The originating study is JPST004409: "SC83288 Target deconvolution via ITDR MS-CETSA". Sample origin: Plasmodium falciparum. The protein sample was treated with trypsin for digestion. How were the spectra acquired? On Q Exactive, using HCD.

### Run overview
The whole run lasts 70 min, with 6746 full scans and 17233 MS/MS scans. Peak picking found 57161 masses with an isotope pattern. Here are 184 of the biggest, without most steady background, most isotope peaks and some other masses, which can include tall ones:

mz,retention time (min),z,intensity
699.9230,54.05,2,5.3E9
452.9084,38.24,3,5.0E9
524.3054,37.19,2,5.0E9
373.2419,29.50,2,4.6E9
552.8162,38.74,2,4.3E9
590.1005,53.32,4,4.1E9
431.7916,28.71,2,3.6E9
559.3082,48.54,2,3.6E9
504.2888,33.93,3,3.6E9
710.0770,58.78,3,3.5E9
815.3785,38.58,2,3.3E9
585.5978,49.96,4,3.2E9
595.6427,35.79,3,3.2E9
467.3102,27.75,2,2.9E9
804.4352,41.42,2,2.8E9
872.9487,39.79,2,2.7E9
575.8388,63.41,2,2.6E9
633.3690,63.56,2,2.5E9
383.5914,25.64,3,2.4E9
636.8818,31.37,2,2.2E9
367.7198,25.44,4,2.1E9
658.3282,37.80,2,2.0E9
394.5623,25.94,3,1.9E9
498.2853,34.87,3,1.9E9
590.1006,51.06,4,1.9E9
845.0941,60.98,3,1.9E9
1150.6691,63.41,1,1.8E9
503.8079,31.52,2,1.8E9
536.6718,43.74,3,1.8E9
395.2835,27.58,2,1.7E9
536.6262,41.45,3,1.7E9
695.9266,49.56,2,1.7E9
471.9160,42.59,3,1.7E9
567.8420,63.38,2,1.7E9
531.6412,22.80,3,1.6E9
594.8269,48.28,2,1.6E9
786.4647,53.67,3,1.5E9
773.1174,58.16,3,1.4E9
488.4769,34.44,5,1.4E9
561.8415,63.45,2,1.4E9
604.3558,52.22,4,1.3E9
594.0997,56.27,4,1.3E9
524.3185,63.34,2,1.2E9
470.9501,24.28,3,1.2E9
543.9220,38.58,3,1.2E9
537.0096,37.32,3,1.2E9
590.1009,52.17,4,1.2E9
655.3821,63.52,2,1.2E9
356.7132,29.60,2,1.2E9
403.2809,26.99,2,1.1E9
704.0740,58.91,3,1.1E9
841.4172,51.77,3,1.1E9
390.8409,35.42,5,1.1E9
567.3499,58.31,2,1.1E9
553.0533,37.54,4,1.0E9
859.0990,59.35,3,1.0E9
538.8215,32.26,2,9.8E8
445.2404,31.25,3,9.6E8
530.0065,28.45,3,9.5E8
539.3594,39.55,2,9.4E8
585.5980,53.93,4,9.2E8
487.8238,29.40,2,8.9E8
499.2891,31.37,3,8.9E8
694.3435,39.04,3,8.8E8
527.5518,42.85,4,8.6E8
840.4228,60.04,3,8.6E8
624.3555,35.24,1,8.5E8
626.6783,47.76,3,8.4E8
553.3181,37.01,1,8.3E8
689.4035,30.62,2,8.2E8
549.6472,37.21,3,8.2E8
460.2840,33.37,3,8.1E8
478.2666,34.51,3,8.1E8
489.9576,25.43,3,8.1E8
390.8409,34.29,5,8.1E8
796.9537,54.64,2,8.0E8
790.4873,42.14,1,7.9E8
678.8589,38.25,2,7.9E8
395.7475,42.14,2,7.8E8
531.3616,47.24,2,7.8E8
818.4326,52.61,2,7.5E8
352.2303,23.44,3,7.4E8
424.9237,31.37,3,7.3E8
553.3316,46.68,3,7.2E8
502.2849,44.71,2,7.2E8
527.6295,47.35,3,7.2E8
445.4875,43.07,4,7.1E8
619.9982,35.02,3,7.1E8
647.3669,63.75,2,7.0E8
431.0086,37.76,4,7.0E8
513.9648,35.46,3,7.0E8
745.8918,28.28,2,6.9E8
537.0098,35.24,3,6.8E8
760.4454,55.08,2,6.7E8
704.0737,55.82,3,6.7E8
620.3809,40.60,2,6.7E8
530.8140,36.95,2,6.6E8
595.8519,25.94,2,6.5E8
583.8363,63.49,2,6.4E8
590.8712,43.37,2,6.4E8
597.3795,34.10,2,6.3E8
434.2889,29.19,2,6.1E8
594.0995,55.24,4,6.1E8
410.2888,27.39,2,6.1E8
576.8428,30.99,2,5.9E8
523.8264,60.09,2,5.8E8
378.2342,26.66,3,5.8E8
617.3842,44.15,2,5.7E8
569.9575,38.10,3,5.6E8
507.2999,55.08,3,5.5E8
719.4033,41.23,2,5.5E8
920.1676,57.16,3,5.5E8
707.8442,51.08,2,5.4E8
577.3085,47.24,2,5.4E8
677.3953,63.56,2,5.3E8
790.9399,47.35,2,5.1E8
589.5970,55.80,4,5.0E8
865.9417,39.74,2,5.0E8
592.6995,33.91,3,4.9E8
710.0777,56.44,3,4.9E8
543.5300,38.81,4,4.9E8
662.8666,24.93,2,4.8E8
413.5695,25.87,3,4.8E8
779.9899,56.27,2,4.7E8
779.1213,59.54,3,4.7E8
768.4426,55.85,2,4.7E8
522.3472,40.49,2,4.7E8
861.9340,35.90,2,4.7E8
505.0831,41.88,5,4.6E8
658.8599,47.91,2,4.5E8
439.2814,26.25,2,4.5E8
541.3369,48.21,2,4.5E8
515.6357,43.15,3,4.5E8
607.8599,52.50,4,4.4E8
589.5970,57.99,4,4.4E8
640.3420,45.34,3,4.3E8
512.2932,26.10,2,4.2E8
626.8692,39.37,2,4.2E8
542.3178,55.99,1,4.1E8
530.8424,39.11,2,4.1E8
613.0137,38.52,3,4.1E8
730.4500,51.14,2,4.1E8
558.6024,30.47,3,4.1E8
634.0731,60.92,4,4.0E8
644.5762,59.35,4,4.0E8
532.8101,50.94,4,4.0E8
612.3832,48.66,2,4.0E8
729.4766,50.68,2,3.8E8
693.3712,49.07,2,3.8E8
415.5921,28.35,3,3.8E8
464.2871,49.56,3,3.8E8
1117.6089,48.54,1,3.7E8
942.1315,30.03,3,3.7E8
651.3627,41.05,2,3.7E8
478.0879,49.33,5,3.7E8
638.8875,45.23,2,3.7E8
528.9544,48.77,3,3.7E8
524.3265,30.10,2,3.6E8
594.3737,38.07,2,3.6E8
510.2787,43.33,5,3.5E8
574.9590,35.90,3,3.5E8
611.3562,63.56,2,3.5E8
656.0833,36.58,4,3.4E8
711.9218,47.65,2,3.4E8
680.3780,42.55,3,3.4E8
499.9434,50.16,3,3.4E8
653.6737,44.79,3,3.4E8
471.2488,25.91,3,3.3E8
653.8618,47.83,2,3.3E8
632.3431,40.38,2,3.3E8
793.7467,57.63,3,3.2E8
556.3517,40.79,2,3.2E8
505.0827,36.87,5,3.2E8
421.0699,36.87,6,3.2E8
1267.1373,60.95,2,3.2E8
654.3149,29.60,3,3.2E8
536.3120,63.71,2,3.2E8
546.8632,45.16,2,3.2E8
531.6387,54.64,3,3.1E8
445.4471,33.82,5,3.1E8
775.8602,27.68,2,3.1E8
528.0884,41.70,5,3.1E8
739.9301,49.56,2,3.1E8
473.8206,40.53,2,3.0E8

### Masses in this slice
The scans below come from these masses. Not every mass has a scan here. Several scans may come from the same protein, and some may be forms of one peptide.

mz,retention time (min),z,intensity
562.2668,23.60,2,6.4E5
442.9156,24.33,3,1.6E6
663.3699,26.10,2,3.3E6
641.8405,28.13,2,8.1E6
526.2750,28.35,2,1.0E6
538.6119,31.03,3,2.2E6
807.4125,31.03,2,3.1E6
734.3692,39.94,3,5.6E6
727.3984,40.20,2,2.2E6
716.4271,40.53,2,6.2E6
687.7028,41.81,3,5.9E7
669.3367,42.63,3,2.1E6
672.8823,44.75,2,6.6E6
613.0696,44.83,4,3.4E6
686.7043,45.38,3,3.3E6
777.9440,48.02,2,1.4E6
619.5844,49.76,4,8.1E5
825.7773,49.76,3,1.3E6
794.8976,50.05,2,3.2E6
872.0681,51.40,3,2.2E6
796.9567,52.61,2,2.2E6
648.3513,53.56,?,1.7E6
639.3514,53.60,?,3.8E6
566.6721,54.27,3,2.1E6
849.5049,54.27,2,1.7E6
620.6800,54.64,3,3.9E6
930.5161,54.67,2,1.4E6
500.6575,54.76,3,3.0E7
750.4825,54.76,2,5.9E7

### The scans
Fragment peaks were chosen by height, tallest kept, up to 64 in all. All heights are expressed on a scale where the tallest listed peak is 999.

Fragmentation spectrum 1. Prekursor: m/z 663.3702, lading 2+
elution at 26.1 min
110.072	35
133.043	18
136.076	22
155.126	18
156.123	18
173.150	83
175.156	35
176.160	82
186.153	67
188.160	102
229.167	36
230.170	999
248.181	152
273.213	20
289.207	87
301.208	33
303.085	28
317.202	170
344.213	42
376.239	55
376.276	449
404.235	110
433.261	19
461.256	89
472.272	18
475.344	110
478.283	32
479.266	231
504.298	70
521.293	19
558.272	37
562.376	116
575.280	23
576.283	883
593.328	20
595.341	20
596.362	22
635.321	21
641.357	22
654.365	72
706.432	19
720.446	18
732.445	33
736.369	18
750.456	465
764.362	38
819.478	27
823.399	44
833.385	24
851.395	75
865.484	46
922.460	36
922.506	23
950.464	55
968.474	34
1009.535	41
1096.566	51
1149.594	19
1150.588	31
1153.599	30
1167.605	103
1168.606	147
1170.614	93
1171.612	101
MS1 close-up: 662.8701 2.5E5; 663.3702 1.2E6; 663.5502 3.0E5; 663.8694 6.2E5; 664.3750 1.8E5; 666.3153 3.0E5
Top candidate: [TMT6plex]-SSGN[Deamidated]STSVK[TMT6plex]
Confidence in the match: 99%
Also possible: none
Protein: Acyl-CoA synthetase (PF3D7_1372400, C0H5N0)
Matched peaks: 230.17 (intact tag), 289.21 (a1), 317.20 (b1), 376.24 (a2), 376.28 (y1), 404.24 (b2), 433.26 (a3), 461.26 (b3), 475.34 (y2), 558.27 (b4-H2O), 562.38 (y3), 576.28 (b4), 654.37 (p-H2O++), 732.45 (y5-H2O), 736.37 (a6), 750.46 (y5), 764.36 (b6), 823.40 (a7), 833.39 (b7-H2O), 851.40 (b7), 865.48 (y6), 922.51 (y7), 950.46 (b8), 1009.54 (y8)

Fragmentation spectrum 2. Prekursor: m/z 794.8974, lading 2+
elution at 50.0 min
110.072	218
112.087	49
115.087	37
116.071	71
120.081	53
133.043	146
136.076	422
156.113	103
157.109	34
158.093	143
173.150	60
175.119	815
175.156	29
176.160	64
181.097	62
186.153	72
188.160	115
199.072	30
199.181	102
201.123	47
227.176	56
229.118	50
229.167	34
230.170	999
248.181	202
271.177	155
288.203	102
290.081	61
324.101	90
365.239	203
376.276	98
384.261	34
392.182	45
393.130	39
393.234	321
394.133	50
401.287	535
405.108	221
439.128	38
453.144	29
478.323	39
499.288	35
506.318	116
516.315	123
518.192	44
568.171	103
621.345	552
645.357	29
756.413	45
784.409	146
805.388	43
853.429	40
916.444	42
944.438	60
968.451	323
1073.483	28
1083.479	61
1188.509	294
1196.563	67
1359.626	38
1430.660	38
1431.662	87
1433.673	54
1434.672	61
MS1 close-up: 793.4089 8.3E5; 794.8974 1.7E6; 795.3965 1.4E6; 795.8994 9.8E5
Top candidate: [TMT6plex]-YLDYC[Carbamidomethyl]EDIIR
Confidence in the match: 99%
Also possible: none
Protein: G protein coupled receptor (GPCR P.f, A0A140KKP8)
Matched peaks: 112.09 (immonium R-NH3), 133.04 (immonium C(cam)), 136.08 (immonium Y), 157.11 (y1-H2O), 158.09 (y1-NH3), 175.12 (y1), 199.18 (int. II-CO), 201.12 (int. LD-CO), 227.18 (int. II), 229.12 (int. LD), 230.17 (intact tag), 271.18 (y2-NH3), 288.20 (y2), 290.08 (int. C[Carbamidomethyl]E), 324.10 (int. YC[Carbamidomethyl]), 365.24 (a1), 384.26 (y3-NH3), 392.18 (int. LDY), 393.23 (b1), 401.29 (y3), 405.11 (int. C[Carbamidomethyl]ED), 439.13 (int. DYC[Carbamidomethyl]), 453.14 (int. YC[Carbamidomethyl]E), 478.32 (a2), 499.29 (y4-NH3), 506.32 (b2), 516.32 (y4), 518.19 (int. C[Carbamidomethyl]EDI), 568.17 (int. DYC[Carbamidomethyl]E), 621.35 (b3), 645.36 (y5), 756.41 (a4), 784.41 (b4), 805.39 (y6), 916.44 (a5), 944.44 (b5), 968.45 (y7), 1073.48 (b6), 1083.48 (y8), 1188.51 (b7), 1196.56 (y9)

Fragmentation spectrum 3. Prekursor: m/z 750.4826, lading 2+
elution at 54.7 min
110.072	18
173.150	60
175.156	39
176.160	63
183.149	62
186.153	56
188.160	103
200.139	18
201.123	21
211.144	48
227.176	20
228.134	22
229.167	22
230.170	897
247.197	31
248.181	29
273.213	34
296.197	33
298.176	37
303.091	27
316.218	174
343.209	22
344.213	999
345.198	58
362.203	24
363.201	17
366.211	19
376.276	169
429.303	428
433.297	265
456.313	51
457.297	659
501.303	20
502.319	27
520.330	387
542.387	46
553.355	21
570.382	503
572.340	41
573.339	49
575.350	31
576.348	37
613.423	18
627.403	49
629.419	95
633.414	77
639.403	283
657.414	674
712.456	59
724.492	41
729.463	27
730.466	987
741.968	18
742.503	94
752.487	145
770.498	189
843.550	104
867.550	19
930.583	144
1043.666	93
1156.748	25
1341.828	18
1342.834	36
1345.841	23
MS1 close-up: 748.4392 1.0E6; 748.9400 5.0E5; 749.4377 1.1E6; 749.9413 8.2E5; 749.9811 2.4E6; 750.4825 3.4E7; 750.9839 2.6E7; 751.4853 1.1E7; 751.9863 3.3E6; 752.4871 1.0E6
Top candidate: [TMT6plex]-NILSLPLSGK[TMT6plex]
Confidence in the match: 99%
Also possible: none
Protein: Proliferation-associated protein 2g4, putative (PF3D7_1428300, Q8ILI2)
Matched peaks: 183.15 (int. LP-CO), 201.12 (int. LS), 211.14 (int. LP), 227.18 (int. IL), 230.17 (intact tag), 298.18 (int. SLP), 316.22 (a1), 344.21 (b1), 376.28 (y1), 429.30 (a2), 433.30 (y2), 457.30 (b2), 502.32 (y3-H2O), 520.33 (y3), 542.39 (a3), 553.36 (b3-NH3), 570.38 (b3), 629.42 (a4), 633.41 (y4), 639.40 (b4-H2O), 657.41 (b4), 712.46 (y5-H2O), 730.47 (y5), 741.97 (p-NH3++), 742.50 (a5), 752.49 (b5-H2O), 770.50 (b5), 843.55 (y6), 867.55 (b6), 930.58 (y7), 1043.67 (y8), 1156.75 (y9)

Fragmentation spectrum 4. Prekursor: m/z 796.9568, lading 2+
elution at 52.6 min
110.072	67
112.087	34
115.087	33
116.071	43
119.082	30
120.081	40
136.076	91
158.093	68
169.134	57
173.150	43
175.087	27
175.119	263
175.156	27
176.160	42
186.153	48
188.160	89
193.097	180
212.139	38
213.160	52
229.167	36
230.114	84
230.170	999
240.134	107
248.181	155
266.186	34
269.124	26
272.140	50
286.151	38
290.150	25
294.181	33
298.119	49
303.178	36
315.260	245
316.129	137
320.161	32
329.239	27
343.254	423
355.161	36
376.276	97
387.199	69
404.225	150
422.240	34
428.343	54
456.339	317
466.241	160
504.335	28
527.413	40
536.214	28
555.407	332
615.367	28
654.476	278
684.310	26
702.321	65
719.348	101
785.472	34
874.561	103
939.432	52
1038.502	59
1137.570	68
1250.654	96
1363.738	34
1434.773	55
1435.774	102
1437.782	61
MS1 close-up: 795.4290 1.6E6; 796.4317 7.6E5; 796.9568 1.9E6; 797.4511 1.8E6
Top candidate: [TMT6plex]-LANSIGLIDAGYR picked at isotope +1
Confidence in the match: 55%
Also possible: none
Protein: Deoxyuridine 5'-triphosphate nucleotidohydrolase (PF3D7_1127100, Q8II92), if the peptide is right
Matched peaks: 112.09 (immonium R-NH3), 136.08 (immonium Y), 158.09 (y1-NH3), 175.12 (y1), 230.17 (intact tag), 315.26 (a1), 343.25 (b1), 404.23 (y7++), 466.24 (y4), 615.37 (b4), 785.47 (b6)

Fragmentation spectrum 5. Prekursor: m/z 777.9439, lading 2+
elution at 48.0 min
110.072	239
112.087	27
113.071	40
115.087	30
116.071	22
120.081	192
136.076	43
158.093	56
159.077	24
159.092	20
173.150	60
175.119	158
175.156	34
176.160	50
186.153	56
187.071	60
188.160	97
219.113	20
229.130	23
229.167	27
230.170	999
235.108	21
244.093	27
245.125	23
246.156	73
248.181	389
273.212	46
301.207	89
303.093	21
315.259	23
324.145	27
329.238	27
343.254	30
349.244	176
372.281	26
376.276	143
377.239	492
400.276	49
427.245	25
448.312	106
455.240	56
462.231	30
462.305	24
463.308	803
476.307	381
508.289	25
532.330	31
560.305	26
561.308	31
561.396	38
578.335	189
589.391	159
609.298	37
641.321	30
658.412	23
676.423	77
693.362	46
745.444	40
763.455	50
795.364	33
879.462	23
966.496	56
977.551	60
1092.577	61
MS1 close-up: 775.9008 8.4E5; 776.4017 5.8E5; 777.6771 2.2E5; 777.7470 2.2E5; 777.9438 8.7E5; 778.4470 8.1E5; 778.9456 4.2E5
Top candidate: [TMT6plex]-FVISSVDN[Deamidated]SK[TMT6plex]
Confidence in the match: 99%
Also possible: none
Protein: DNA-directed RNA polymerases I, II, and III subunit RPABC3 (PF3D7_1213700, Q8I5R8)
Matched peaks: 120.08 (immonium F), 230.17 (intact tag), 349.24 (a1), 376.28 (y1), 377.24 (b1), 448.31 (a2), 463.31 (y2), 476.31 (b2), 561.31 (y3-NH3), 561.40 (a3), 578.34 (y3), 589.39 (b3), 658.41 (b4-H2O), 676.42 (b4), 693.36 (y4), 745.44 (b5-H2O), 763.46 (b5), 879.46 (y6), 966.50 (y7), 977.55 (b7), 1092.58 (b8)

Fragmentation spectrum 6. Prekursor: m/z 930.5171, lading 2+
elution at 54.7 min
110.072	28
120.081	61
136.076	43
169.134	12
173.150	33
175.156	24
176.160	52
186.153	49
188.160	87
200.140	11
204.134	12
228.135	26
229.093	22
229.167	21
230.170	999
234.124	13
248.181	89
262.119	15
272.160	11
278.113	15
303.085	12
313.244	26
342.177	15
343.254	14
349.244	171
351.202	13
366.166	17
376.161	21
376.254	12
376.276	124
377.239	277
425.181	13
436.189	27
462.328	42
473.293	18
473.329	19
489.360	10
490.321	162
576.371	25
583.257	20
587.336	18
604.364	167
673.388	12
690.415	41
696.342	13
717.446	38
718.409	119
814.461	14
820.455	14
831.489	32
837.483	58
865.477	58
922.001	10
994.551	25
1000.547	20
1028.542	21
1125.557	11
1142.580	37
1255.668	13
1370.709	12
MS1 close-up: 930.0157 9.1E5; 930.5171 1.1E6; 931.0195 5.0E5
Top candidate: [TMT6plex]-FLNNFYNLNNK[TMT6plex] picked at isotope +1
Confidence in the match: 99%
Also possible: none
Protein: Glycerophosphodiester phosphodiesterase (PF3D7_1406300, Q8IM31)
Matched peaks: 120.08 (immonium F), 136.08 (immonium Y), 200.14 (int. LN-CO), 228.14 (int. LN), 229.09 (int. NN), 230.17 (intact tag), 234.12 (int. NF-CO), 262.12 (int. NF), 278.11 (int. YN), 342.18 (int. LNN), 349.24 (a1), 376.16 (int. NNF), 376.28 (y1), 377.24 (b1), 425.18 (int. NFY), 462.33 (a2), 473.29 (y2-NH3), 490.32 (b2), 576.37 (a3), 587.34 (b3-NH3), 604.36 (b3), 690.42 (a4), 717.45 (y4), 718.41 (b4), 814.46 (y5-NH3), 831.49 (y5), 837.48 (a5), 865.48 (b5), 994.55 (y6), 1000.55 (a6), 1028.54 (b6), 1125.56 (b7-NH3), 1142.58 (b7), 1255.67 (b8)

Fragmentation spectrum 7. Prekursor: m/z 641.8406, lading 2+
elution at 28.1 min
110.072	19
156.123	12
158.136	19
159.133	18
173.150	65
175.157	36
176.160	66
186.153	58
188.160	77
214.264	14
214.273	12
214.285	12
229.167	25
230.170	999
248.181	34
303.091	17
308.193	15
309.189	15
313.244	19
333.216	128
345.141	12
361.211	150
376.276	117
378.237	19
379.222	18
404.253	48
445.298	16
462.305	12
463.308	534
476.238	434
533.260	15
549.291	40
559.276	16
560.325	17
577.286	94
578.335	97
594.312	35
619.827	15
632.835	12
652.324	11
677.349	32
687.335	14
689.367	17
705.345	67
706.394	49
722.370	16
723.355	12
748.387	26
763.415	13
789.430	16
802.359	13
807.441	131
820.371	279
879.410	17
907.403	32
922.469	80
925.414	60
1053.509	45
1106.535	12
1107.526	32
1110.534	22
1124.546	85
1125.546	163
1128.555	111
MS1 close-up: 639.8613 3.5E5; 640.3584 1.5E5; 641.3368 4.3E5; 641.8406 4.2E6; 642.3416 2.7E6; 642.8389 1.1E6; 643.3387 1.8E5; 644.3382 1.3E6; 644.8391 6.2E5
Top candidate: [TMT6plex]-MDTQDSK[TMT6plex]
Confidence in the match: 99%
Also possible: none
Protein: Glutaredoxin domain-containing protein (PF3D7_1351800.2, A0A143ZXH0)
Matched peaks: 230.17 (intact tag), 333.22 (a1), 345.14 (int. DTQ), 361.21 (b1), 376.28 (y1), 445.30 (y2-H2O), 463.31 (y2), 476.24 (b2), 549.29 (a3), 559.28 (b3-H2O), 560.33 (y3-H2O), 577.29 (b3), 578.34 (y3), 632.84 (p-H2O++), 677.35 (a4), 687.34 (b4-H2O), 689.37 (y4-NH3), 705.35 (b4), 706.39 (y4), 789.43 (y5-H2O), 802.36 (b5-H2O), 807.44 (y5), 820.37 (b5), 879.41 (a6), 907.40 (b6), 922.47 (y6)

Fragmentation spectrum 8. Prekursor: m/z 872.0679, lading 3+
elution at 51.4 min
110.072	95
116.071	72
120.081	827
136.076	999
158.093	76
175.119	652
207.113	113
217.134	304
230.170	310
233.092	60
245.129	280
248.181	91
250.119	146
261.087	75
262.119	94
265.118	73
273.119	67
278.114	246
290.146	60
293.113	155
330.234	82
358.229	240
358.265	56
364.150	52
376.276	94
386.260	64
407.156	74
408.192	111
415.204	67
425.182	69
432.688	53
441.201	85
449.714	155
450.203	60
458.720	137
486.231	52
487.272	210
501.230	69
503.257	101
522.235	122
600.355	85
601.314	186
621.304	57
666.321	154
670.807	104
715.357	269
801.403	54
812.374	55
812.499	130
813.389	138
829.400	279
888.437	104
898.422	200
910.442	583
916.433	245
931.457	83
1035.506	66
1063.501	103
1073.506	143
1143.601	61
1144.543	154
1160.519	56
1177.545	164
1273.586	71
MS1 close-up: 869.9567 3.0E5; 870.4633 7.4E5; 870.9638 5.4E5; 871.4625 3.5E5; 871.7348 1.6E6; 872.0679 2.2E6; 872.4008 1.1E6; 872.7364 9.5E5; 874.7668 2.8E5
Top candidate: [TMT6plex]-QENNNSFNYEAYPFYNVDR picked at isotope +1
Confidence in the match: 99%
Also possible: none
Protein: Glycerophosphodiester phosphodiesterase (PF3D7_1406300, Q8IM31)
Matched peaks: 120.08 (immonium F), 136.08 (immonium Y), 158.09 (y1-NH3), 175.12 (y1), 217.13 (int. PF-CO), 230.17 (intact tag), 245.13 (int. PF), 250.12 (int. NY-CO), 262.12 (int. FN), 265.12 (int. YE-CO), 273.12 (y2-NH3), 278.11 (int. NY), 290.15 (y2), 293.11 (int. YE), 330.23 (a1), 358.23 (b1), 364.15 (int. YEA), 407.16 (int. NYE), 408.19 (int. YPF), 425.18 (int. FNY), 486.23 (y4-NH3), 487.27 (b2), 503.26 (y4), 522.24 (int. PFYN), 601.31 (b3), 621.30 (int. PFYNV), 666.32 (y5), 715.36 (b4), 801.40 (a5), 812.37 (b5-NH3), 813.39 (y6), 829.40 (b5), 888.44 (a6), 898.42 (b6-H2O), 910.44 (y7), 916.43 (b6), 1035.51 (a7), 1063.50 (b7), 1073.51 (y8), 1144.54 (y9), 1160.52 (b8-NH3), 1177.55 (b8), 1273.59 (y10)

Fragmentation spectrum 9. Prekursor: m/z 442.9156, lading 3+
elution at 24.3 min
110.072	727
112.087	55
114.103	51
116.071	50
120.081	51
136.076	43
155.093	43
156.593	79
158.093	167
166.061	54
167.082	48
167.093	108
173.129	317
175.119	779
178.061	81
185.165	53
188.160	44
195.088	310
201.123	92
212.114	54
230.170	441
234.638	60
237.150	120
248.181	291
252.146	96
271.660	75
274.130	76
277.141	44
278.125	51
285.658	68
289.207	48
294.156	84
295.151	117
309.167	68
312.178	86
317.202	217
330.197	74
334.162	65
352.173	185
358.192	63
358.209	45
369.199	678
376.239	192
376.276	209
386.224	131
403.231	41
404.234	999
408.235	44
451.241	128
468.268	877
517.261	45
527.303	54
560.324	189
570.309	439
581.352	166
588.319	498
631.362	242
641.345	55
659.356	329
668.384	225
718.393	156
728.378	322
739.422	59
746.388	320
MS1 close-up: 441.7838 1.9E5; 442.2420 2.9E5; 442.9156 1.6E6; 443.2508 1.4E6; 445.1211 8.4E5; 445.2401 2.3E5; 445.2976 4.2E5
Top candidate: [TMT6plex]-SSPSASIVGHR
Confidence in the match: 99%
Also possible: none
Protein: Glycerophosphodiester phosphodiesterase (PF3D7_1406300, Q8IM31)
Matched peaks: 110.07 (immonium H), 112.09 (immonium R-NH3), 156.59 (y2++), 158.09 (y1-NH3), 167.09 (int. GH-CO), 173.13 (int. SI-CO), 175.12 (y1), 195.09 (int. GH), 201.12 (int. SI), 230.17 (intact tag), 234.64 (y4++), 289.21 (a1), 294.16 (int. VGH), 295.15 (y2-NH3), 312.18 (y2), 317.20 (b1), 352.17 (y3-NH3), 369.20 (y3), 376.24 (a2), 386.22 (b2-H2O), 404.23 (b2), 451.24 (y4-NH3), 468.27 (y4), 560.32 (a4), 570.31 (b4-H2O), 581.35 (y5), 588.32 (b4), 631.36 (a5), 641.35 (b5-H2O), 659.36 (b5), 668.38 (y6), 718.39 (a6), 728.38 (b6-H2O), 739.42 (y7), 746.39 (b6)

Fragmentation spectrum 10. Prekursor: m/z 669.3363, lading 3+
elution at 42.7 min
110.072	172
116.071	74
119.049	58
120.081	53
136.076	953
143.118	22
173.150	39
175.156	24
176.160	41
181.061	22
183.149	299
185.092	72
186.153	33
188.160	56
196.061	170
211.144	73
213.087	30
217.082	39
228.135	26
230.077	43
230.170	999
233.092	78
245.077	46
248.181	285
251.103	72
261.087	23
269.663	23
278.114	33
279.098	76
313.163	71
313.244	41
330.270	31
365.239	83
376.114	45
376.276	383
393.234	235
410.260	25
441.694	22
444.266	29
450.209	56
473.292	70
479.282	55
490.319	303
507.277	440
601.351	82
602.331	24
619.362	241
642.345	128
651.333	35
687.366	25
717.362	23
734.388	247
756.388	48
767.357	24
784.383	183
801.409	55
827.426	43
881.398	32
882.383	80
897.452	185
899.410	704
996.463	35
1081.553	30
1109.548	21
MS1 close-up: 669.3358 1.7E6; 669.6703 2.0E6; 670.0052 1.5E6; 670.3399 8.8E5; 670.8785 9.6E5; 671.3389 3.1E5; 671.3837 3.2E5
Top candidate: [TMT6plex]-YNYNDPIYDENK[TMT6plex]
Confidence in the match: 99%
Also possible: none
Protein: Coatomer subunit beta, putative (PF3D7_1429800, Q8ILG6)
Matched peaks: 136.08 (immonium Y), 183.15 (int. PI-CO), 185.09 (int. DP-CO), 211.14 (int. PI), 213.09 (int. DP), 217.08 (int. DE-CO), 230.08 (int. ND), 230.17 (intact tag), 245.08 (int. DE), 251.10 (int. YD-CO), 278.11 (int. NY), 279.10 (int. YD), 365.24 (a1), 376.28 (y1), 393.23 (b1), 473.29 (y2-NH3), 479.28 (a2), 490.32 (y2), 507.28 (b2), 601.35 (y3-H2O), 602.33 (y3-NH3), 619.36 (y3), 642.35 (a3), 717.36 (y4-NH3), 734.39 (y4), 756.39 (a4), 767.36 (b4-NH3), 784.38 (b4), 881.40 (b5-H2O), 882.38 (b5-NH3), 897.45 (y5), 899.41 (b5), 996.46 (b6), 1081.55 (a7), 1109.55 (b7)

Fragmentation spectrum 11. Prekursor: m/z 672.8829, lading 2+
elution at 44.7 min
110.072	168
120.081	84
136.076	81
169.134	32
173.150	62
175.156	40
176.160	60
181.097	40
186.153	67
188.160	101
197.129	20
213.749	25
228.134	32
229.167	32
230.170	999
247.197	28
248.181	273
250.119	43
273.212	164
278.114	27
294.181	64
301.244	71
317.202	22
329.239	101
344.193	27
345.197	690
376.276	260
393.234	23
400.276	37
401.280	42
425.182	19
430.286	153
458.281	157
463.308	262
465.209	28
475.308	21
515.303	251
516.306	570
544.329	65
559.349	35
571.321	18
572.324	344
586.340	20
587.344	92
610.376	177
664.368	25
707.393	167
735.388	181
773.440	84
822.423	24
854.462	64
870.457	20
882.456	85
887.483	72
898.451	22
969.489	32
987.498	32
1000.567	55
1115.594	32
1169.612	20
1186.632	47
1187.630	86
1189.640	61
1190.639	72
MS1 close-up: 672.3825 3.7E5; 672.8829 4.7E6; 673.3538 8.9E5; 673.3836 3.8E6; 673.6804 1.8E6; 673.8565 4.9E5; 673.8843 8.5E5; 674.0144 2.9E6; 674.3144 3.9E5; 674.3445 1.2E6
Top candidate: [TMT6plex]-DINYFSK[TMT6plex]
Confidence in the match: 45%
Also possible: [TMT6plex]-DLNYFSK[TMT6plex], probability 45%
I/L variants: identical fragment masses.
Protein: Acyl-CoA synthetase (PF3D7_1372400, C0H5N0)
Matched peaks for the leading candidate: 120.08 (immonium F), 136.08 (immonium Y), 228.13 (int. IN), 230.17 (intact tag), 250.12 (int. NY-CO), 278.11 (int. NY), 317.20 (a1), 345.20 (b1), 376.28 (y1), 425.18 (int. NYF), 430.29 (a2), 458.28 (b2), 463.31 (y2), 544.33 (a3), 572.32 (b3), 610.38 (y3), 664.37 (p-NH3++), 707.39 (a4), 735.39 (b4), 773.44 (y4), 854.46 (a5), 870.46 (y5-NH3), 882.46 (b5), 887.48 (y5), 969.49 (b6), 1000.57 (y6)

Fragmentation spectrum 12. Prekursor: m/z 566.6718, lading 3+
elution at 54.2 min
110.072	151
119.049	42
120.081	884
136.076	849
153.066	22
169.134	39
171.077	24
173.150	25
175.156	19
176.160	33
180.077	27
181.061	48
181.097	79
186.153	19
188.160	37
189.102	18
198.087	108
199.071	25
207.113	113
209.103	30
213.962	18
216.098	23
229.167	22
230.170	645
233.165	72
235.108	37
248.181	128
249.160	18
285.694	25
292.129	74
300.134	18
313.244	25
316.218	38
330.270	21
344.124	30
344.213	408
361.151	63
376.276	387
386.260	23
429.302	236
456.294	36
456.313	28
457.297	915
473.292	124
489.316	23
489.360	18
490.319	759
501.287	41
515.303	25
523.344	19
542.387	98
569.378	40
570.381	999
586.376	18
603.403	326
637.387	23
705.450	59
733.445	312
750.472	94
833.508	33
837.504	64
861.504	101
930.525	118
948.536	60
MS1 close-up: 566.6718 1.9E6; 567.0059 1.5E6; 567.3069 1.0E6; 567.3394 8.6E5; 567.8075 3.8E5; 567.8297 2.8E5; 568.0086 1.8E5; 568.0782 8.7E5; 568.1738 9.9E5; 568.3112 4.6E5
Top candidate: [TMT6plex]-NLLYQSFINK[TMT6plex]
Confidence in the match: 99%
Also possible: none
Protein: Pantothenate kinase 2, putative (PF3D7_1437400, Q8IL92)
Matched peaks: 120.08 (immonium F), 136.08 (immonium Y), 198.09 (int. QS-H2O), 207.11 (int. SF-CO), 216.10 (int. QS), 230.17 (intact tag), 235.11 (int. SF), 292.13 (int. YQ), 316.22 (a1), 344.21 (b1), 376.28 (y1), 429.30 (a2), 457.30 (b2), 473.29 (y2-NH3), 490.32 (y2), 542.39 (a3), 570.38 (b3), 586.38 (y3-NH3), 603.40 (y3), 705.45 (a4), 733.45 (b4), 750.47 (y4), 833.51 (a5), 837.50 (y5), 861.50 (b5), 930.53 (b6-H2O), 948.54 (b6)

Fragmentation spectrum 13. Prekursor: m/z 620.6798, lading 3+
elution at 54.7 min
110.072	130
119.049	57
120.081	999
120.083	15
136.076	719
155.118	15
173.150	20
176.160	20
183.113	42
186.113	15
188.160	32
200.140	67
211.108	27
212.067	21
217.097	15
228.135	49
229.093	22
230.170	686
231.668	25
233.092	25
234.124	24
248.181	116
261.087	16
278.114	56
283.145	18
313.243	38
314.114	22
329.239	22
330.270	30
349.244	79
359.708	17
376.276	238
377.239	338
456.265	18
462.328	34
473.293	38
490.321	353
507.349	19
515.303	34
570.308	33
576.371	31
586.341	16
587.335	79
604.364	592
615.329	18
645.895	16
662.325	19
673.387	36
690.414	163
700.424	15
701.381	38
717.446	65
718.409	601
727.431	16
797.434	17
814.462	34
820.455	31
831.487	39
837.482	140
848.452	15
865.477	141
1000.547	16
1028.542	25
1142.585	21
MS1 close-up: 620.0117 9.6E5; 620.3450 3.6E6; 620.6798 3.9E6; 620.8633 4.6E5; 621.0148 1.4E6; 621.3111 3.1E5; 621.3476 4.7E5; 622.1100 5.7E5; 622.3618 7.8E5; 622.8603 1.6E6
Top candidate: [TMT6plex]-FLNNFYNLNNK[TMT6plex] picked at isotope +1
Confidence in the match: 99%
Also possible: none
Protein: Glycerophosphodiester phosphodiesterase (PF3D7_1406300, Q8IM31)
Matched peaks: 120.08 (immonium F), 136.08 (immonium Y), 200.14 (int. LN-CO), 228.14 (int. LN), 229.09 (int. NN), 230.17 (intact tag), 278.11 (int. YN), 349.24 (a1), 376.28 (y1), 377.24 (b1), 462.33 (a2), 473.29 (y2-NH3), 490.32 (b2), 576.37 (a3), 587.34 (b3-NH3), 604.36 (b3), 690.41 (a4), 700.42 (y4-NH3), 701.38 (b4-NH3), 717.45 (y4), 718.41 (b4), 814.46 (y5-NH3), 831.49 (y5), 837.48 (a5), 848.45 (b5-NH3), 865.48 (b5), 1000.55 (a6), 1028.54 (b6), 1142.59 (b7)

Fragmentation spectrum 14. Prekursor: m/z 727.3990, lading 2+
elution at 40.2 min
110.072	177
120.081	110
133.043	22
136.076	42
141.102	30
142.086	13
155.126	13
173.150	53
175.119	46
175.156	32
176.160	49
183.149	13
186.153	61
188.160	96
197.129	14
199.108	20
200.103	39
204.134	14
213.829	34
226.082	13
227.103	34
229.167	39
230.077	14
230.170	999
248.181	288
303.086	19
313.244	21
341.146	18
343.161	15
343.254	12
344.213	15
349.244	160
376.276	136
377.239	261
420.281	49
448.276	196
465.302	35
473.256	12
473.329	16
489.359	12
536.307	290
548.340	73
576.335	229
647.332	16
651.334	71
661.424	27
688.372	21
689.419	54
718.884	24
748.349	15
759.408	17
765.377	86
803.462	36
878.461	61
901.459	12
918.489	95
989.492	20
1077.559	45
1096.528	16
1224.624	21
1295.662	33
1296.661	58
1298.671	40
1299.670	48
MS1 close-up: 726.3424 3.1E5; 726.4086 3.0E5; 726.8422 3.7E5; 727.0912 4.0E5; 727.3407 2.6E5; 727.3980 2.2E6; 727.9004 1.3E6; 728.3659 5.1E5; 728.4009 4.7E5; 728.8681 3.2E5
Top candidate: [TMT6plex]-FAQLNN[Deamidated]C[Carbamidomethyl]K[TMT6plex]
Confidence in the match: 99%
Also possible: none
Protein: Proliferation-associated protein 2g4, putative (PF3D7_1428300, Q8ILI2)
Matched peaks: 120.08 (immonium F), 133.04 (immonium C(cam)), 200.10 (int. AQ), 230.08 (int. NN[Deamidated]), 230.17 (intact tag), 343.16 (int. LNN[Deamidated]), 349.24 (a1), 376.28 (y1), 377.24 (b1), 420.28 (a2), 448.28 (b2), 536.31 (y2), 548.34 (a3), 576.34 (b3), 651.33 (y3), 661.42 (a4), 689.42 (b4), 718.88 (p-NH3++), 748.35 (y4-NH3), 765.38 (y4), 803.46 (b5), 878.46 (y5), 901.46 (b6-NH3), 918.49 (b6), 989.49 (y6-NH3), 1077.56 (y7)

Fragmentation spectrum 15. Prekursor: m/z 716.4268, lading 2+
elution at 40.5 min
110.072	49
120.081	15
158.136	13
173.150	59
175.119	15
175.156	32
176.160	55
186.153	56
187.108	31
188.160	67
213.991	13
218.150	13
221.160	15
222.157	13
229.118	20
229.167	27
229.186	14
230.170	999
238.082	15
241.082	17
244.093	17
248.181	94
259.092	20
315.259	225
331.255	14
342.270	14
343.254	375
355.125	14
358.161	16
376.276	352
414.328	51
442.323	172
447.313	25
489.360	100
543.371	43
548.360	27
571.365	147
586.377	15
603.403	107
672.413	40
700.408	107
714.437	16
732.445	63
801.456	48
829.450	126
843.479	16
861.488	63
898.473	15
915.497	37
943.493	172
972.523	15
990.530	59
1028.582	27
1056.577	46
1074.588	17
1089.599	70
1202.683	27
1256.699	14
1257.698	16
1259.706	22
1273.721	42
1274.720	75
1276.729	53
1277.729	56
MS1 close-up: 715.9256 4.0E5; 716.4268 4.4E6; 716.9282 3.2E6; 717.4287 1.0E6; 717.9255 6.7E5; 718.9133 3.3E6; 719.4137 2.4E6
Top candidate: [TMT6plex]-LVEEENIK[TMT6plex]
Confidence in the match: 99%
Also possible: none
Protein: Bromodomain protein 1 (PF3D7_1033700, Q8IJ72)
Matched peaks: 229.12 (int. VE), 230.17 (intact tag), 241.08 (int. EE-H2O), 244.09 (int. EN), 259.09 (int. EE), 315.26 (a1), 343.25 (b1), 358.16 (int. VEE), 376.28 (y1), 414.33 (a2), 442.32 (b2), 489.36 (y2), 543.37 (a3), 571.37 (b3), 586.38 (y3-NH3), 603.40 (y3), 672.41 (a4), 700.41 (b4), 714.44 (y4-H2O), 732.45 (y4), 801.46 (a5), 829.45 (b5), 843.48 (y5-H2O), 861.49 (y5), 915.50 (a6), 943.49 (b6), 972.52 (y6-H2O), 990.53 (y6), 1028.58 (a7), 1056.58 (b7), 1089.60 (y7)

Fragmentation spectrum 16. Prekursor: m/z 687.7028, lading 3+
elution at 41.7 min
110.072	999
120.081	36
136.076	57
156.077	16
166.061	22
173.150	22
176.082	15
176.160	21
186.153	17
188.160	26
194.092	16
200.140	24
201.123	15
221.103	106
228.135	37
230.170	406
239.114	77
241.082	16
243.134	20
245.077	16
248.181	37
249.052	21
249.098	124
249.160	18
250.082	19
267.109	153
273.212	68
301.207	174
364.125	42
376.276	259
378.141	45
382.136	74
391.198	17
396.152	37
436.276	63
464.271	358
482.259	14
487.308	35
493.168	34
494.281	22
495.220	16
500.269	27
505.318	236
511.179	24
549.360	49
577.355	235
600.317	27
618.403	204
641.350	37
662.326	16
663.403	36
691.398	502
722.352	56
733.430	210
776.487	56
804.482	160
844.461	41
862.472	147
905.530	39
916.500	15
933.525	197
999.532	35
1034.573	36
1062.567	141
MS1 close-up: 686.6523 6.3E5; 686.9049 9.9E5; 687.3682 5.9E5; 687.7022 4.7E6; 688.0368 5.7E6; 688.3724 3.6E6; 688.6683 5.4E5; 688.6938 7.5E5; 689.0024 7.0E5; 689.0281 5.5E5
Top candidate: [TMT6plex]-AYINLEEHEDIEK[TMT6plex]
Confidence in the match: 99%
Also possible: none
Protein: Glycerophosphodiester phosphodiesterase (PF3D7_1406300, Q8IM31)
Matched peaks: 110.07 (immonium H), 136.08 (immonium Y), 200.14 (int. IN-CO), 228.14 (int. IN), 230.17 (intact tag), 239.11 (int. EH-CO), 243.13 (int. LE), 245.08 (int. ED), 249.10 (int. EH-H2O), 267.11 (int. EH), 273.21 (a1), 301.21 (b1), 364.13 (int. HED-H2O), 376.28 (y1), 378.14 (int. EEH-H2O), 382.14 (int. HED), 391.20 (int. YIN), 396.15 (int. EEH), 436.28 (a2), 464.27 (b2), 487.31 (y2-H2O), 495.22 (int. HEDI), 500.27 (y6++), 505.32 (y2), 511.18 (int. EHED), 549.36 (a3), 577.36 (b3), 600.32 (b8++), 618.40 (y3), 663.40 (a4), 691.40 (b4), 722.35 (b10++), 733.43 (y4), 776.49 (a5), 804.48 (b5), 844.46 (y5-H2O), 862.47 (y5), 905.53 (a6), 916.50 (b6-NH3), 933.53 (b6), 999.53 (y6), 1034.57 (a7), 1062.57 (b7)

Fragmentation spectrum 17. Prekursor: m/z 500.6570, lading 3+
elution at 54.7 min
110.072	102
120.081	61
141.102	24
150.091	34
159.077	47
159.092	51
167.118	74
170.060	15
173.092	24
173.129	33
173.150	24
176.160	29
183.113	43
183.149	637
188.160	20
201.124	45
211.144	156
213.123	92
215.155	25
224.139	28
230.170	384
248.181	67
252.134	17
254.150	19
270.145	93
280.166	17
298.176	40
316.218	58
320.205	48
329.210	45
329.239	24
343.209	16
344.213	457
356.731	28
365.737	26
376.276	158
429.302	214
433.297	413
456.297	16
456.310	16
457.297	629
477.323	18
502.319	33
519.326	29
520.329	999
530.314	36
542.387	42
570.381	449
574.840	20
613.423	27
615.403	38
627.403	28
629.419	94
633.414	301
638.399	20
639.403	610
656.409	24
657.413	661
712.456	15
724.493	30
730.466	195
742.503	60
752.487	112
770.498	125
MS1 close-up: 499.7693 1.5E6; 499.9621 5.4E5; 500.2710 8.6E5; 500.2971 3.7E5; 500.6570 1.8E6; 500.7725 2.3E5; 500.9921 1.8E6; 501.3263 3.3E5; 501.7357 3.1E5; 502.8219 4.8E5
The same neutral mass as scan 3, at another charge and at about the same time. Shared peaks include that scan's b3, b4, b5, y1, y2, y3, y4 and y5.
Top candidate: [TMT6plex]-NILSLPLSGK[TMT6plex]
Confidence in the match: 99%
Also possible: none
Protein: Proliferation-associated protein 2g4, putative (PF3D7_1428300, Q8ILI2)
Matched peaks: 173.13 (int. LS-CO), 183.11 (int. LS-H2O), 183.15 (int. LP-CO), 201.12 (int. LS), 211.14 (int. LP), 230.17 (intact tag), 280.17 (int. SLP-H2O), 298.18 (int. SLP), 316.22 (a1), 344.21 (b1), 356.73 (y5-H2O++), 365.74 (y5++), 376.28 (y1), 429.30 (a2), 433.30 (y2), 457.30 (b2), 502.32 (y3-H2O), 520.33 (y3), 542.39 (a3), 570.38 (b3), 615.40 (y4-H2O), 629.42 (a4), 633.41 (y4), 639.40 (b4-H2O), 657.41 (b4), 712.46 (y5-H2O), 730.47 (y5), 742.50 (a5), 752.49 (b5-H2O), 770.50 (b5)

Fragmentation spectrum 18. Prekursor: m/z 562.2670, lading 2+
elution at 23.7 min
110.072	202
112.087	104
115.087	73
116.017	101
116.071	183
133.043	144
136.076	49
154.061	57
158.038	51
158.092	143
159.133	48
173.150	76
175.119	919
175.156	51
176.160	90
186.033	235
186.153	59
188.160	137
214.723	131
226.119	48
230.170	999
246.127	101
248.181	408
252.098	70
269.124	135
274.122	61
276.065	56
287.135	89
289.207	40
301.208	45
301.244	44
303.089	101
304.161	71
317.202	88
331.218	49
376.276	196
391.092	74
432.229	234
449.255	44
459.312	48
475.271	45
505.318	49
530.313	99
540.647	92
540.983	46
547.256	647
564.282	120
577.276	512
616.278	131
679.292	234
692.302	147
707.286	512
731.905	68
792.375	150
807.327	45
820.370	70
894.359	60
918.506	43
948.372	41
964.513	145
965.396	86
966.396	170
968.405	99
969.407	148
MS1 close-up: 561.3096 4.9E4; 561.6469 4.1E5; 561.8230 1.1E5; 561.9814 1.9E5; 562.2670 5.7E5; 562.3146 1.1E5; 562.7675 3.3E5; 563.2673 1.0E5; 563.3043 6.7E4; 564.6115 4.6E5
Top candidate: [TMT6plex]-SDDC[Carbamidomethyl]IER
Confidence in the match: 99%
Also possible: none
Protein: DnaJ protein, putative (PF3D7_0629200, C6KTC7)
Matched peaks: 112.09 (immonium R-NH3), 133.04 (immonium C(cam)), 158.09 (y1-NH3), 175.12 (y1), 230.17 (intact tag), 287.14 (y2-NH3), 289.21 (a1), 304.16 (y2), 317.20 (b1), 391.09 (int. DDC[Carbamidomethyl]), 432.23 (b2), 547.26 (b3), 577.28 (y4), 679.29 (a4), 692.30 (y5), 707.29 (b4), 792.38 (a5), 807.33 (y6), 820.37 (b5)

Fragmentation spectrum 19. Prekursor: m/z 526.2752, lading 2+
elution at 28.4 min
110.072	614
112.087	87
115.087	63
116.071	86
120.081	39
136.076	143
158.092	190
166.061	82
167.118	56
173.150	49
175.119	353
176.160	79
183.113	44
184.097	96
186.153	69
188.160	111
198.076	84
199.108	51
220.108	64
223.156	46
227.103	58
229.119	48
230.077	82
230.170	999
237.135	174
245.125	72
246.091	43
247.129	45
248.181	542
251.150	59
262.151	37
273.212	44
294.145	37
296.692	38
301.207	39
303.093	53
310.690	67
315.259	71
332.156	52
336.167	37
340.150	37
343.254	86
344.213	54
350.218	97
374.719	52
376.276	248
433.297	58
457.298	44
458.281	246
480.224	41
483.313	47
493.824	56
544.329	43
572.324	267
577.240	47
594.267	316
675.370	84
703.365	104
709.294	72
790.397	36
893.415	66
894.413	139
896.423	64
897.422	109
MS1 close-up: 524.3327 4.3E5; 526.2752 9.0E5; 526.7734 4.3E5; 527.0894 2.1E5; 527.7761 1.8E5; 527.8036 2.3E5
Top candidate: [TMT6plex]-IDNMSSR
Confidence in the match: 99%
Also possible: none
Protein: G protein coupled receptor (GPCR P.f, A0A140KKP8)
Matched peaks: 112.09 (immonium R-NH3), 158.09 (y1-NH3), 175.12 (y1), 230.17 (intact tag), 245.13 (y2-NH3), 262.15 (y2), 315.26 (a1), 332.16 (y3-NH3), 343.25 (b1), 458.28 (b2), 480.22 (y4), 544.33 (a3), 572.32 (b3), 577.24 (y5-NH3), 594.27 (y5), 675.37 (a4), 703.37 (b4), 709.29 (y6), 790.40 (b5)

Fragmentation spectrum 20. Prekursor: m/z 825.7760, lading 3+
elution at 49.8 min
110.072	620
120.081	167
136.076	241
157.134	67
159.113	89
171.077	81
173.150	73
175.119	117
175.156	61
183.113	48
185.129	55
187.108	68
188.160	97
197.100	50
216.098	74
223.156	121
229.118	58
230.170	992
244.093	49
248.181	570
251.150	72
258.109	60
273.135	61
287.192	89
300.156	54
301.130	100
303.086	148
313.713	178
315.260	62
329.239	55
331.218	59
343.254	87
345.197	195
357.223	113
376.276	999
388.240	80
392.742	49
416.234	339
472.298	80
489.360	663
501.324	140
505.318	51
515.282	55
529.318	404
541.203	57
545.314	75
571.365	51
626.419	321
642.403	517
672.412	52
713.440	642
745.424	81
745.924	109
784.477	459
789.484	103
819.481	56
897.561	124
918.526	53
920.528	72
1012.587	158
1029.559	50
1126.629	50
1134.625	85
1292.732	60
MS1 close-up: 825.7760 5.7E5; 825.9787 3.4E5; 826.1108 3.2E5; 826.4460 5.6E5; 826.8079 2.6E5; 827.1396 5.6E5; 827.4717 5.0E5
Top candidate: [TMT6plex]-GEIIAALDNTSDQEYHIK[TMT6plex]
Confidence in the match: 99%
Also possible: none
Protein: Deoxyuridine 5'-triphosphate nucleotidohydrolase (PF3D7_1127100, Q8II92)
Matched peaks: 110.07 (immonium H), 136.08 (immonium Y), 157.13 (int. IA-CO), 185.13 (int. IA), 216.10 (int. NT), 223.16 (int. HI-CO), 229.12 (int. LD), 230.17 (intact tag), 244.09 (int. DQ), 251.15 (int. HI), 258.11 (int. QE), 273.14 (int. YH-CO), 287.19 (b1), 300.16 (int. ALD), 301.13 (int. YH), 313.71 (y3++), 376.28 (y1), 388.24 (a2), 416.23 (b2), 489.36 (y2), 501.32 (a3), 515.28 (y6-NH3++), 529.32 (b3), 626.42 (y3), 642.40 (b4), 713.44 (b5), 784.48 (b6), 789.48 (y4), 897.56 (b7), 918.53 (y5), 1012.59 (b8), 1029.56 (y6-NH3), 1126.63 (b9)

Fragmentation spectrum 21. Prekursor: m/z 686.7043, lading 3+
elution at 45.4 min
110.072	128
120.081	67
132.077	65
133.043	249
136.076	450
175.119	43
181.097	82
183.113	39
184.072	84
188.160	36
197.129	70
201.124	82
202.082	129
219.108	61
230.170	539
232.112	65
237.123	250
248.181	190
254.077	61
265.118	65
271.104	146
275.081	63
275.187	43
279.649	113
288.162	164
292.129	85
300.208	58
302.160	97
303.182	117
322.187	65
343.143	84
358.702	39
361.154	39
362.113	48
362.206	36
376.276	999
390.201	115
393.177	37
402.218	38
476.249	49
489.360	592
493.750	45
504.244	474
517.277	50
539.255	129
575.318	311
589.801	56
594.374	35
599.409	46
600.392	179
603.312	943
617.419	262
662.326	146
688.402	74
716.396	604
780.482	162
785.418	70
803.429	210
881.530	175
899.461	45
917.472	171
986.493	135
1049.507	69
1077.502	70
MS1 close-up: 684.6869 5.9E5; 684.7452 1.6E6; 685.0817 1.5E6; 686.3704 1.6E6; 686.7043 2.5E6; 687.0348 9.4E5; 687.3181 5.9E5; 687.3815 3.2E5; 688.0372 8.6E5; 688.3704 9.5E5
Top candidate: [TMT6plex]-C[Carbamidomethyl]NVISNC[Carbamidomethyl]VTYQIK[TMT6plex] picked at isotope +1
Confidence in the match: 99%
Also possible: none
Protein: Proliferation-associated protein 2g4, putative (PF3D7_1428300, Q8ILI2)
Matched peaks: 133.04 (immonium C(cam)), 136.08 (immonium Y), 183.11 (int. IS-H2O), 184.07 (int. SN-H2O), 201.12 (int. IS), 202.08 (int. SN), 230.17 (intact tag), 237.12 (int. TY-CO), 265.12 (int. TY), 275.08 (int. NC[Carbamidomethyl]), 292.13 (int. YQ), 343.14 (int. C[Carbamidomethyl]VT-H2O), 361.15 (int. C[Carbamidomethyl]VT), 362.11 (int. SNC[Carbamidomethyl]), 362.21 (a1), 376.28 (y1), 390.20 (b1), 393.18 (int. TYQ), 476.25 (a2), 489.36 (y2), 504.24 (b2), 575.32 (a3), 599.41 (y3-H2O), 600.39 (y3-NH3), 603.31 (b3), 617.42 (y3), 688.40 (a4), 716.40 (b4), 780.48 (y4), 785.42 (b5-H2O), 803.43 (b5), 881.53 (y5), 899.46 (b6-H2O), 917.47 (b6), 1049.51 (a7), 1077.50 (b7)

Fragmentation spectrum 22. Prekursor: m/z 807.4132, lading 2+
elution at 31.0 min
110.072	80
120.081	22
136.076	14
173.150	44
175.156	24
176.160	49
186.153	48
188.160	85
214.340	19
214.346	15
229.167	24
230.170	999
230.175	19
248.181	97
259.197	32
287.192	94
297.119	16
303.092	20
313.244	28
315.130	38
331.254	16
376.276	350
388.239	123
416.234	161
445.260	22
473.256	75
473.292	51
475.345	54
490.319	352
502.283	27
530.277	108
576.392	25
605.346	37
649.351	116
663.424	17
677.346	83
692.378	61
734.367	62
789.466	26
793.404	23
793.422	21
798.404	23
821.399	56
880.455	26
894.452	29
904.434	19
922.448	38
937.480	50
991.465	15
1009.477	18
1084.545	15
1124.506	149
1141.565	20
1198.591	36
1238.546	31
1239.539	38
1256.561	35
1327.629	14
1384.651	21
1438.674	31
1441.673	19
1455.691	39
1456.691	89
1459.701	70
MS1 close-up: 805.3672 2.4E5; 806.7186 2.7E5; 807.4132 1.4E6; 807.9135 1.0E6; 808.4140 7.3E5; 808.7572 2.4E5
Top candidate: [TMT6plex]-GEGGFGSTSN[Deamidated]NK[TMT6plex]
Confidence in the match: 99%
Also possible: none
Protein: Deoxyuridine 5'-triphosphate nucleotidohydrolase (PF3D7_1127100, Q8II92)
Matched peaks: 120.08 (immonium F), 230.17 (intact tag), 259.20 (a1), 287.19 (b1), 376.28 (y1), 388.24 (a2), 416.23 (b2), 445.26 (a3), 473.26 (b3), 473.29 (y2-NH3), 490.32 (y2), 502.28 (a4), 530.28 (b4), 605.35 (y3), 649.35 (a5), 677.35 (b5), 692.38 (y4), 734.37 (b6), 793.40 (a7), 793.42 (y5), 798.40 (p-H2O++), 821.40 (b7), 880.46 (y6), 894.45 (a8), 904.43 (b8-H2O), 922.45 (b8), 937.48 (y7), 991.47 (b9-H2O), 1009.48 (b9), 1084.55 (y8), 1124.51 (b10), 1141.57 (y9), 1198.59 (y10), 1238.55 (b11), 1239.54 (b11 iso1), 1327.63 (y11)

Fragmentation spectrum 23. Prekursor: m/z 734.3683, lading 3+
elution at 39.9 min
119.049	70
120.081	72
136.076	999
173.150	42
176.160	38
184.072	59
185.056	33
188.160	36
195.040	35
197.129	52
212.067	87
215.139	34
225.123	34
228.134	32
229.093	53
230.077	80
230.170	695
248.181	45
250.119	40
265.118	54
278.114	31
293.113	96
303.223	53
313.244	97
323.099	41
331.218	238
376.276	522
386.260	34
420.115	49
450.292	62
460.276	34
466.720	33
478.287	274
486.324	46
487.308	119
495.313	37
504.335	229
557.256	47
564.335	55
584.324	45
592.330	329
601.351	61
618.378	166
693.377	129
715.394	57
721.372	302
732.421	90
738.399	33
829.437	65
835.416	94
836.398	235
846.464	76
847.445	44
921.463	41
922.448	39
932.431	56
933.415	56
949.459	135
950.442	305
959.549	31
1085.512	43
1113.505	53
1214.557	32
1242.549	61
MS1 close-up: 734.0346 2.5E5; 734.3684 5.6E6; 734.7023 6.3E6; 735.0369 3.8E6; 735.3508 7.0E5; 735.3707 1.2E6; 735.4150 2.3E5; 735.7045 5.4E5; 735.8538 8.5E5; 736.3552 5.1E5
Top candidate: [TMT6plex]-TFNEN[Deamidated]NYELNNNQK[TMT6plex]
Confidence in the match: 55%
Also possible: [TMT6plex]-TFNENN[Deamidated]YELNNNQK[TMT6plex], probability 30%
Protein: Glycerophosphodiester phosphodiesterase (PF3D7_1406300, Q8IM31)
Matched peaks for the leading candidate: 120.08 (immonium F), 136.08 (immonium Y), 228.13 (int. LN), 229.09 (int. NN), 230.08 (int. N[Deamidated]N), 230.17 (intact tag), 250.12 (int. NY-CO), 265.12 (int. YE-CO), 278.11 (int. NY), 293.11 (int. YE), 303.22 (a1), 331.22 (b1), 376.28 (y1), 450.29 (a2), 460.28 (b2-H2O), 478.29 (b2), 486.32 (y2-H2O), 487.31 (y2-NH3), 504.34 (y2), 564.34 (a3), 592.33 (b3), 601.35 (y3-NH3), 618.38 (y3), 693.38 (a4), 715.39 (y4-NH3), 721.37 (b4), 732.42 (y4), 829.44 (y5-NH3), 836.40 (b5), 846.46 (y5), 922.45 (a6), 932.43 (b6-H2O), 933.42 (b6-NH3), 950.44 (b6), 959.55 (y6), 1085.51 (a7), 1113.51 (b7), 1214.56 (a8), 1242.55 (b8)

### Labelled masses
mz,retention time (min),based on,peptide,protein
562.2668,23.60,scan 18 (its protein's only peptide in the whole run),[TMT6plex]-SDDC[Carbamidomethyl]IER,"DnaJ protein, putative (C6KTC7) (rests on one peptide)"
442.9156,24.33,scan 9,[TMT6plex]-SSPSASIVGHR,Glycerophosphodiester phosphodiesterase (Q8IM31)
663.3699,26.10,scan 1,[TMT6plex]-SSGN[Deamidated]STSVK[TMT6plex],Acyl-CoA synthetase (C0H5N0)
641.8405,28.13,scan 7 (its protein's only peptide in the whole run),[TMT6plex]-MDTQDSK[TMT6plex],Glutaredoxin domain-containing protein (A0A143ZXH0) (rests on one peptide)
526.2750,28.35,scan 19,[TMT6plex]-IDNMSSR,GPCR P.f
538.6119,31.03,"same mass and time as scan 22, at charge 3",[TMT6plex]-GEGGFGSTSN[Deamidated]NK[TMT6plex],Deoxyuridine 5'-triphosphate nucleotidohydrolase (Q8II92)
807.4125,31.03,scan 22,[TMT6plex]-GEGGFGSTSN[Deamidated]NK[TMT6plex],Deoxyuridine 5'-triphosphate nucleotidohydrolase (Q8II92)
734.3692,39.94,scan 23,[TMT6plex]-TFNEN[Deamidated]NYELNNNQK[TMT6plex] (uncertain),Glycerophosphodiester phosphodiesterase (Q8IM31)
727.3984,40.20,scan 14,[TMT6plex]-FAQLNN[Deamidated]C[Carbamidomethyl]K[TMT6plex],"Proliferation-associated protein 2g4, putative (Q8ILI2)"
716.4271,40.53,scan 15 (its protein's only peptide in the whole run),[TMT6plex]-LVEEENIK[TMT6plex],Bromodomain protein 1 (Q8IJ72) (rests on one peptide)
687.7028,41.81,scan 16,[TMT6plex]-AYINLEEHEDIEK[TMT6plex],Glycerophosphodiester phosphodiesterase (Q8IM31)
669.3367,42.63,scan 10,[TMT6plex]-YNYNDPIYDENK[TMT6plex],"Coatomer subunit beta, putative (Q8ILG6)"
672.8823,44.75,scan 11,[TMT6plex]-DINYFSK[TMT6plex] (I or L uncertain),Acyl-CoA synthetase (C0H5N0)
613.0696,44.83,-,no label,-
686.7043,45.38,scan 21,[TMT6plex]-C[Carbamidomethyl]NVISNC[Carbamidomethyl]VTYQIK[TMT6plex] picked at isotope +1,"Proliferation-associated protein 2g4, putative (Q8ILI2)"
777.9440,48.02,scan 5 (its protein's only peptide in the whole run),[TMT6plex]-FVISSVDN[Deamidated]SK[TMT6plex],"DNA-directed RNA polymerases I, II, and III subunit RPABC3 (Q8I5R8) (rests on one peptide)"
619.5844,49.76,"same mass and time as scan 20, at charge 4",[TMT6plex]-GEIIAALDNTSDQEYHIK[TMT6plex],Deoxyuridine 5'-triphosphate nucleotidohydrolase (Q8II92)
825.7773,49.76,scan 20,[TMT6plex]-GEIIAALDNTSDQEYHIK[TMT6plex],Deoxyuridine 5'-triphosphate nucleotidohydrolase (Q8II92)
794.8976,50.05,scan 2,[TMT6plex]-YLDYC[Carbamidomethyl]EDIIR,GPCR P.f
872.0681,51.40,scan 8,[TMT6plex]-QENNNSFNYEAYPFYNVDR picked at isotope +1,Glycerophosphodiester phosphodiesterase (Q8IM31)
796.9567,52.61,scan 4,[TMT6plex]-LANSIGLIDAGYR picked at isotope +1 (uncertain),"Deoxyuridine 5'-triphosphate nucleotidohydrolase (Q8II92), if the peptide is right"
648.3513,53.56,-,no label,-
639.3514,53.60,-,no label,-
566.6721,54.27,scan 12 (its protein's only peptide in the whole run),[TMT6plex]-NLLYQSFINK[TMT6plex],"Pantothenate kinase 2, putative (Q8IL92) (rests on one peptide)"
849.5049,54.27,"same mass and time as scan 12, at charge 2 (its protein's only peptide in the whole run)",[TMT6plex]-NLLYQSFINK[TMT6plex],"Pantothenate kinase 2, putative (Q8IL92) (rests on one peptide)"
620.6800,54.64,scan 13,[TMT6plex]-FLNNFYNLNNK[TMT6plex] picked at isotope +1,Glycerophosphodiester phosphodiesterase (Q8IM31)
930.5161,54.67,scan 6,[TMT6plex]-FLNNFYNLNNK[TMT6plex] picked at isotope +1,Glycerophosphodiester phosphodiesterase (Q8IM31)
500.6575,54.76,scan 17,[TMT6plex]-NILSLPLSGK[TMT6plex],"Proliferation-associated protein 2g4, putative (Q8ILI2)"
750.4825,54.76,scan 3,[TMT6plex]-NILSLPLSGK[TMT6plex],"Proliferation-associated protein 2g4, putative (Q8ILI2)"

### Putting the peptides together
- Scans 1 and 11: 2 peptides of Acyl-CoA synthetase (PF3D7_1372400, C0H5N0). These scans cover residues 231-239 and 378-384 of its 863 residues.
- Scans 2 and 19: 2 peptides of G protein coupled receptor (GPCR P.f, A0A140KKP8). These scans cover residues 72-81 and 309-315 of its 467 residues.
- Scans 3, 14, 17 and 21: 3 peptides of Proliferation-associated protein 2g4, putative (PF3D7_1428300, Q8ILI2). These scans cover residues 176-188, 333-340 and 352-361 of its 377 residues.
- Scans 6, 8, 9, 13, 16 and 23: 5 peptides of Glycerophosphodiester phosphodiesterase (PF3D7_1406300, Q8IM31). These scans cover residues 20-30, 124-137, 160-172, 178-188 and 328-346 of its 475 residues.
- Scans 20 and 22: 2 peptides of Deoxyuridine 5'-triphosphate nucleotidohydrolase (PF3D7_1127100, Q8II92). These scans cover residues 114-131 and 161-172 of its 173 residues. Scan 4 may belong here too.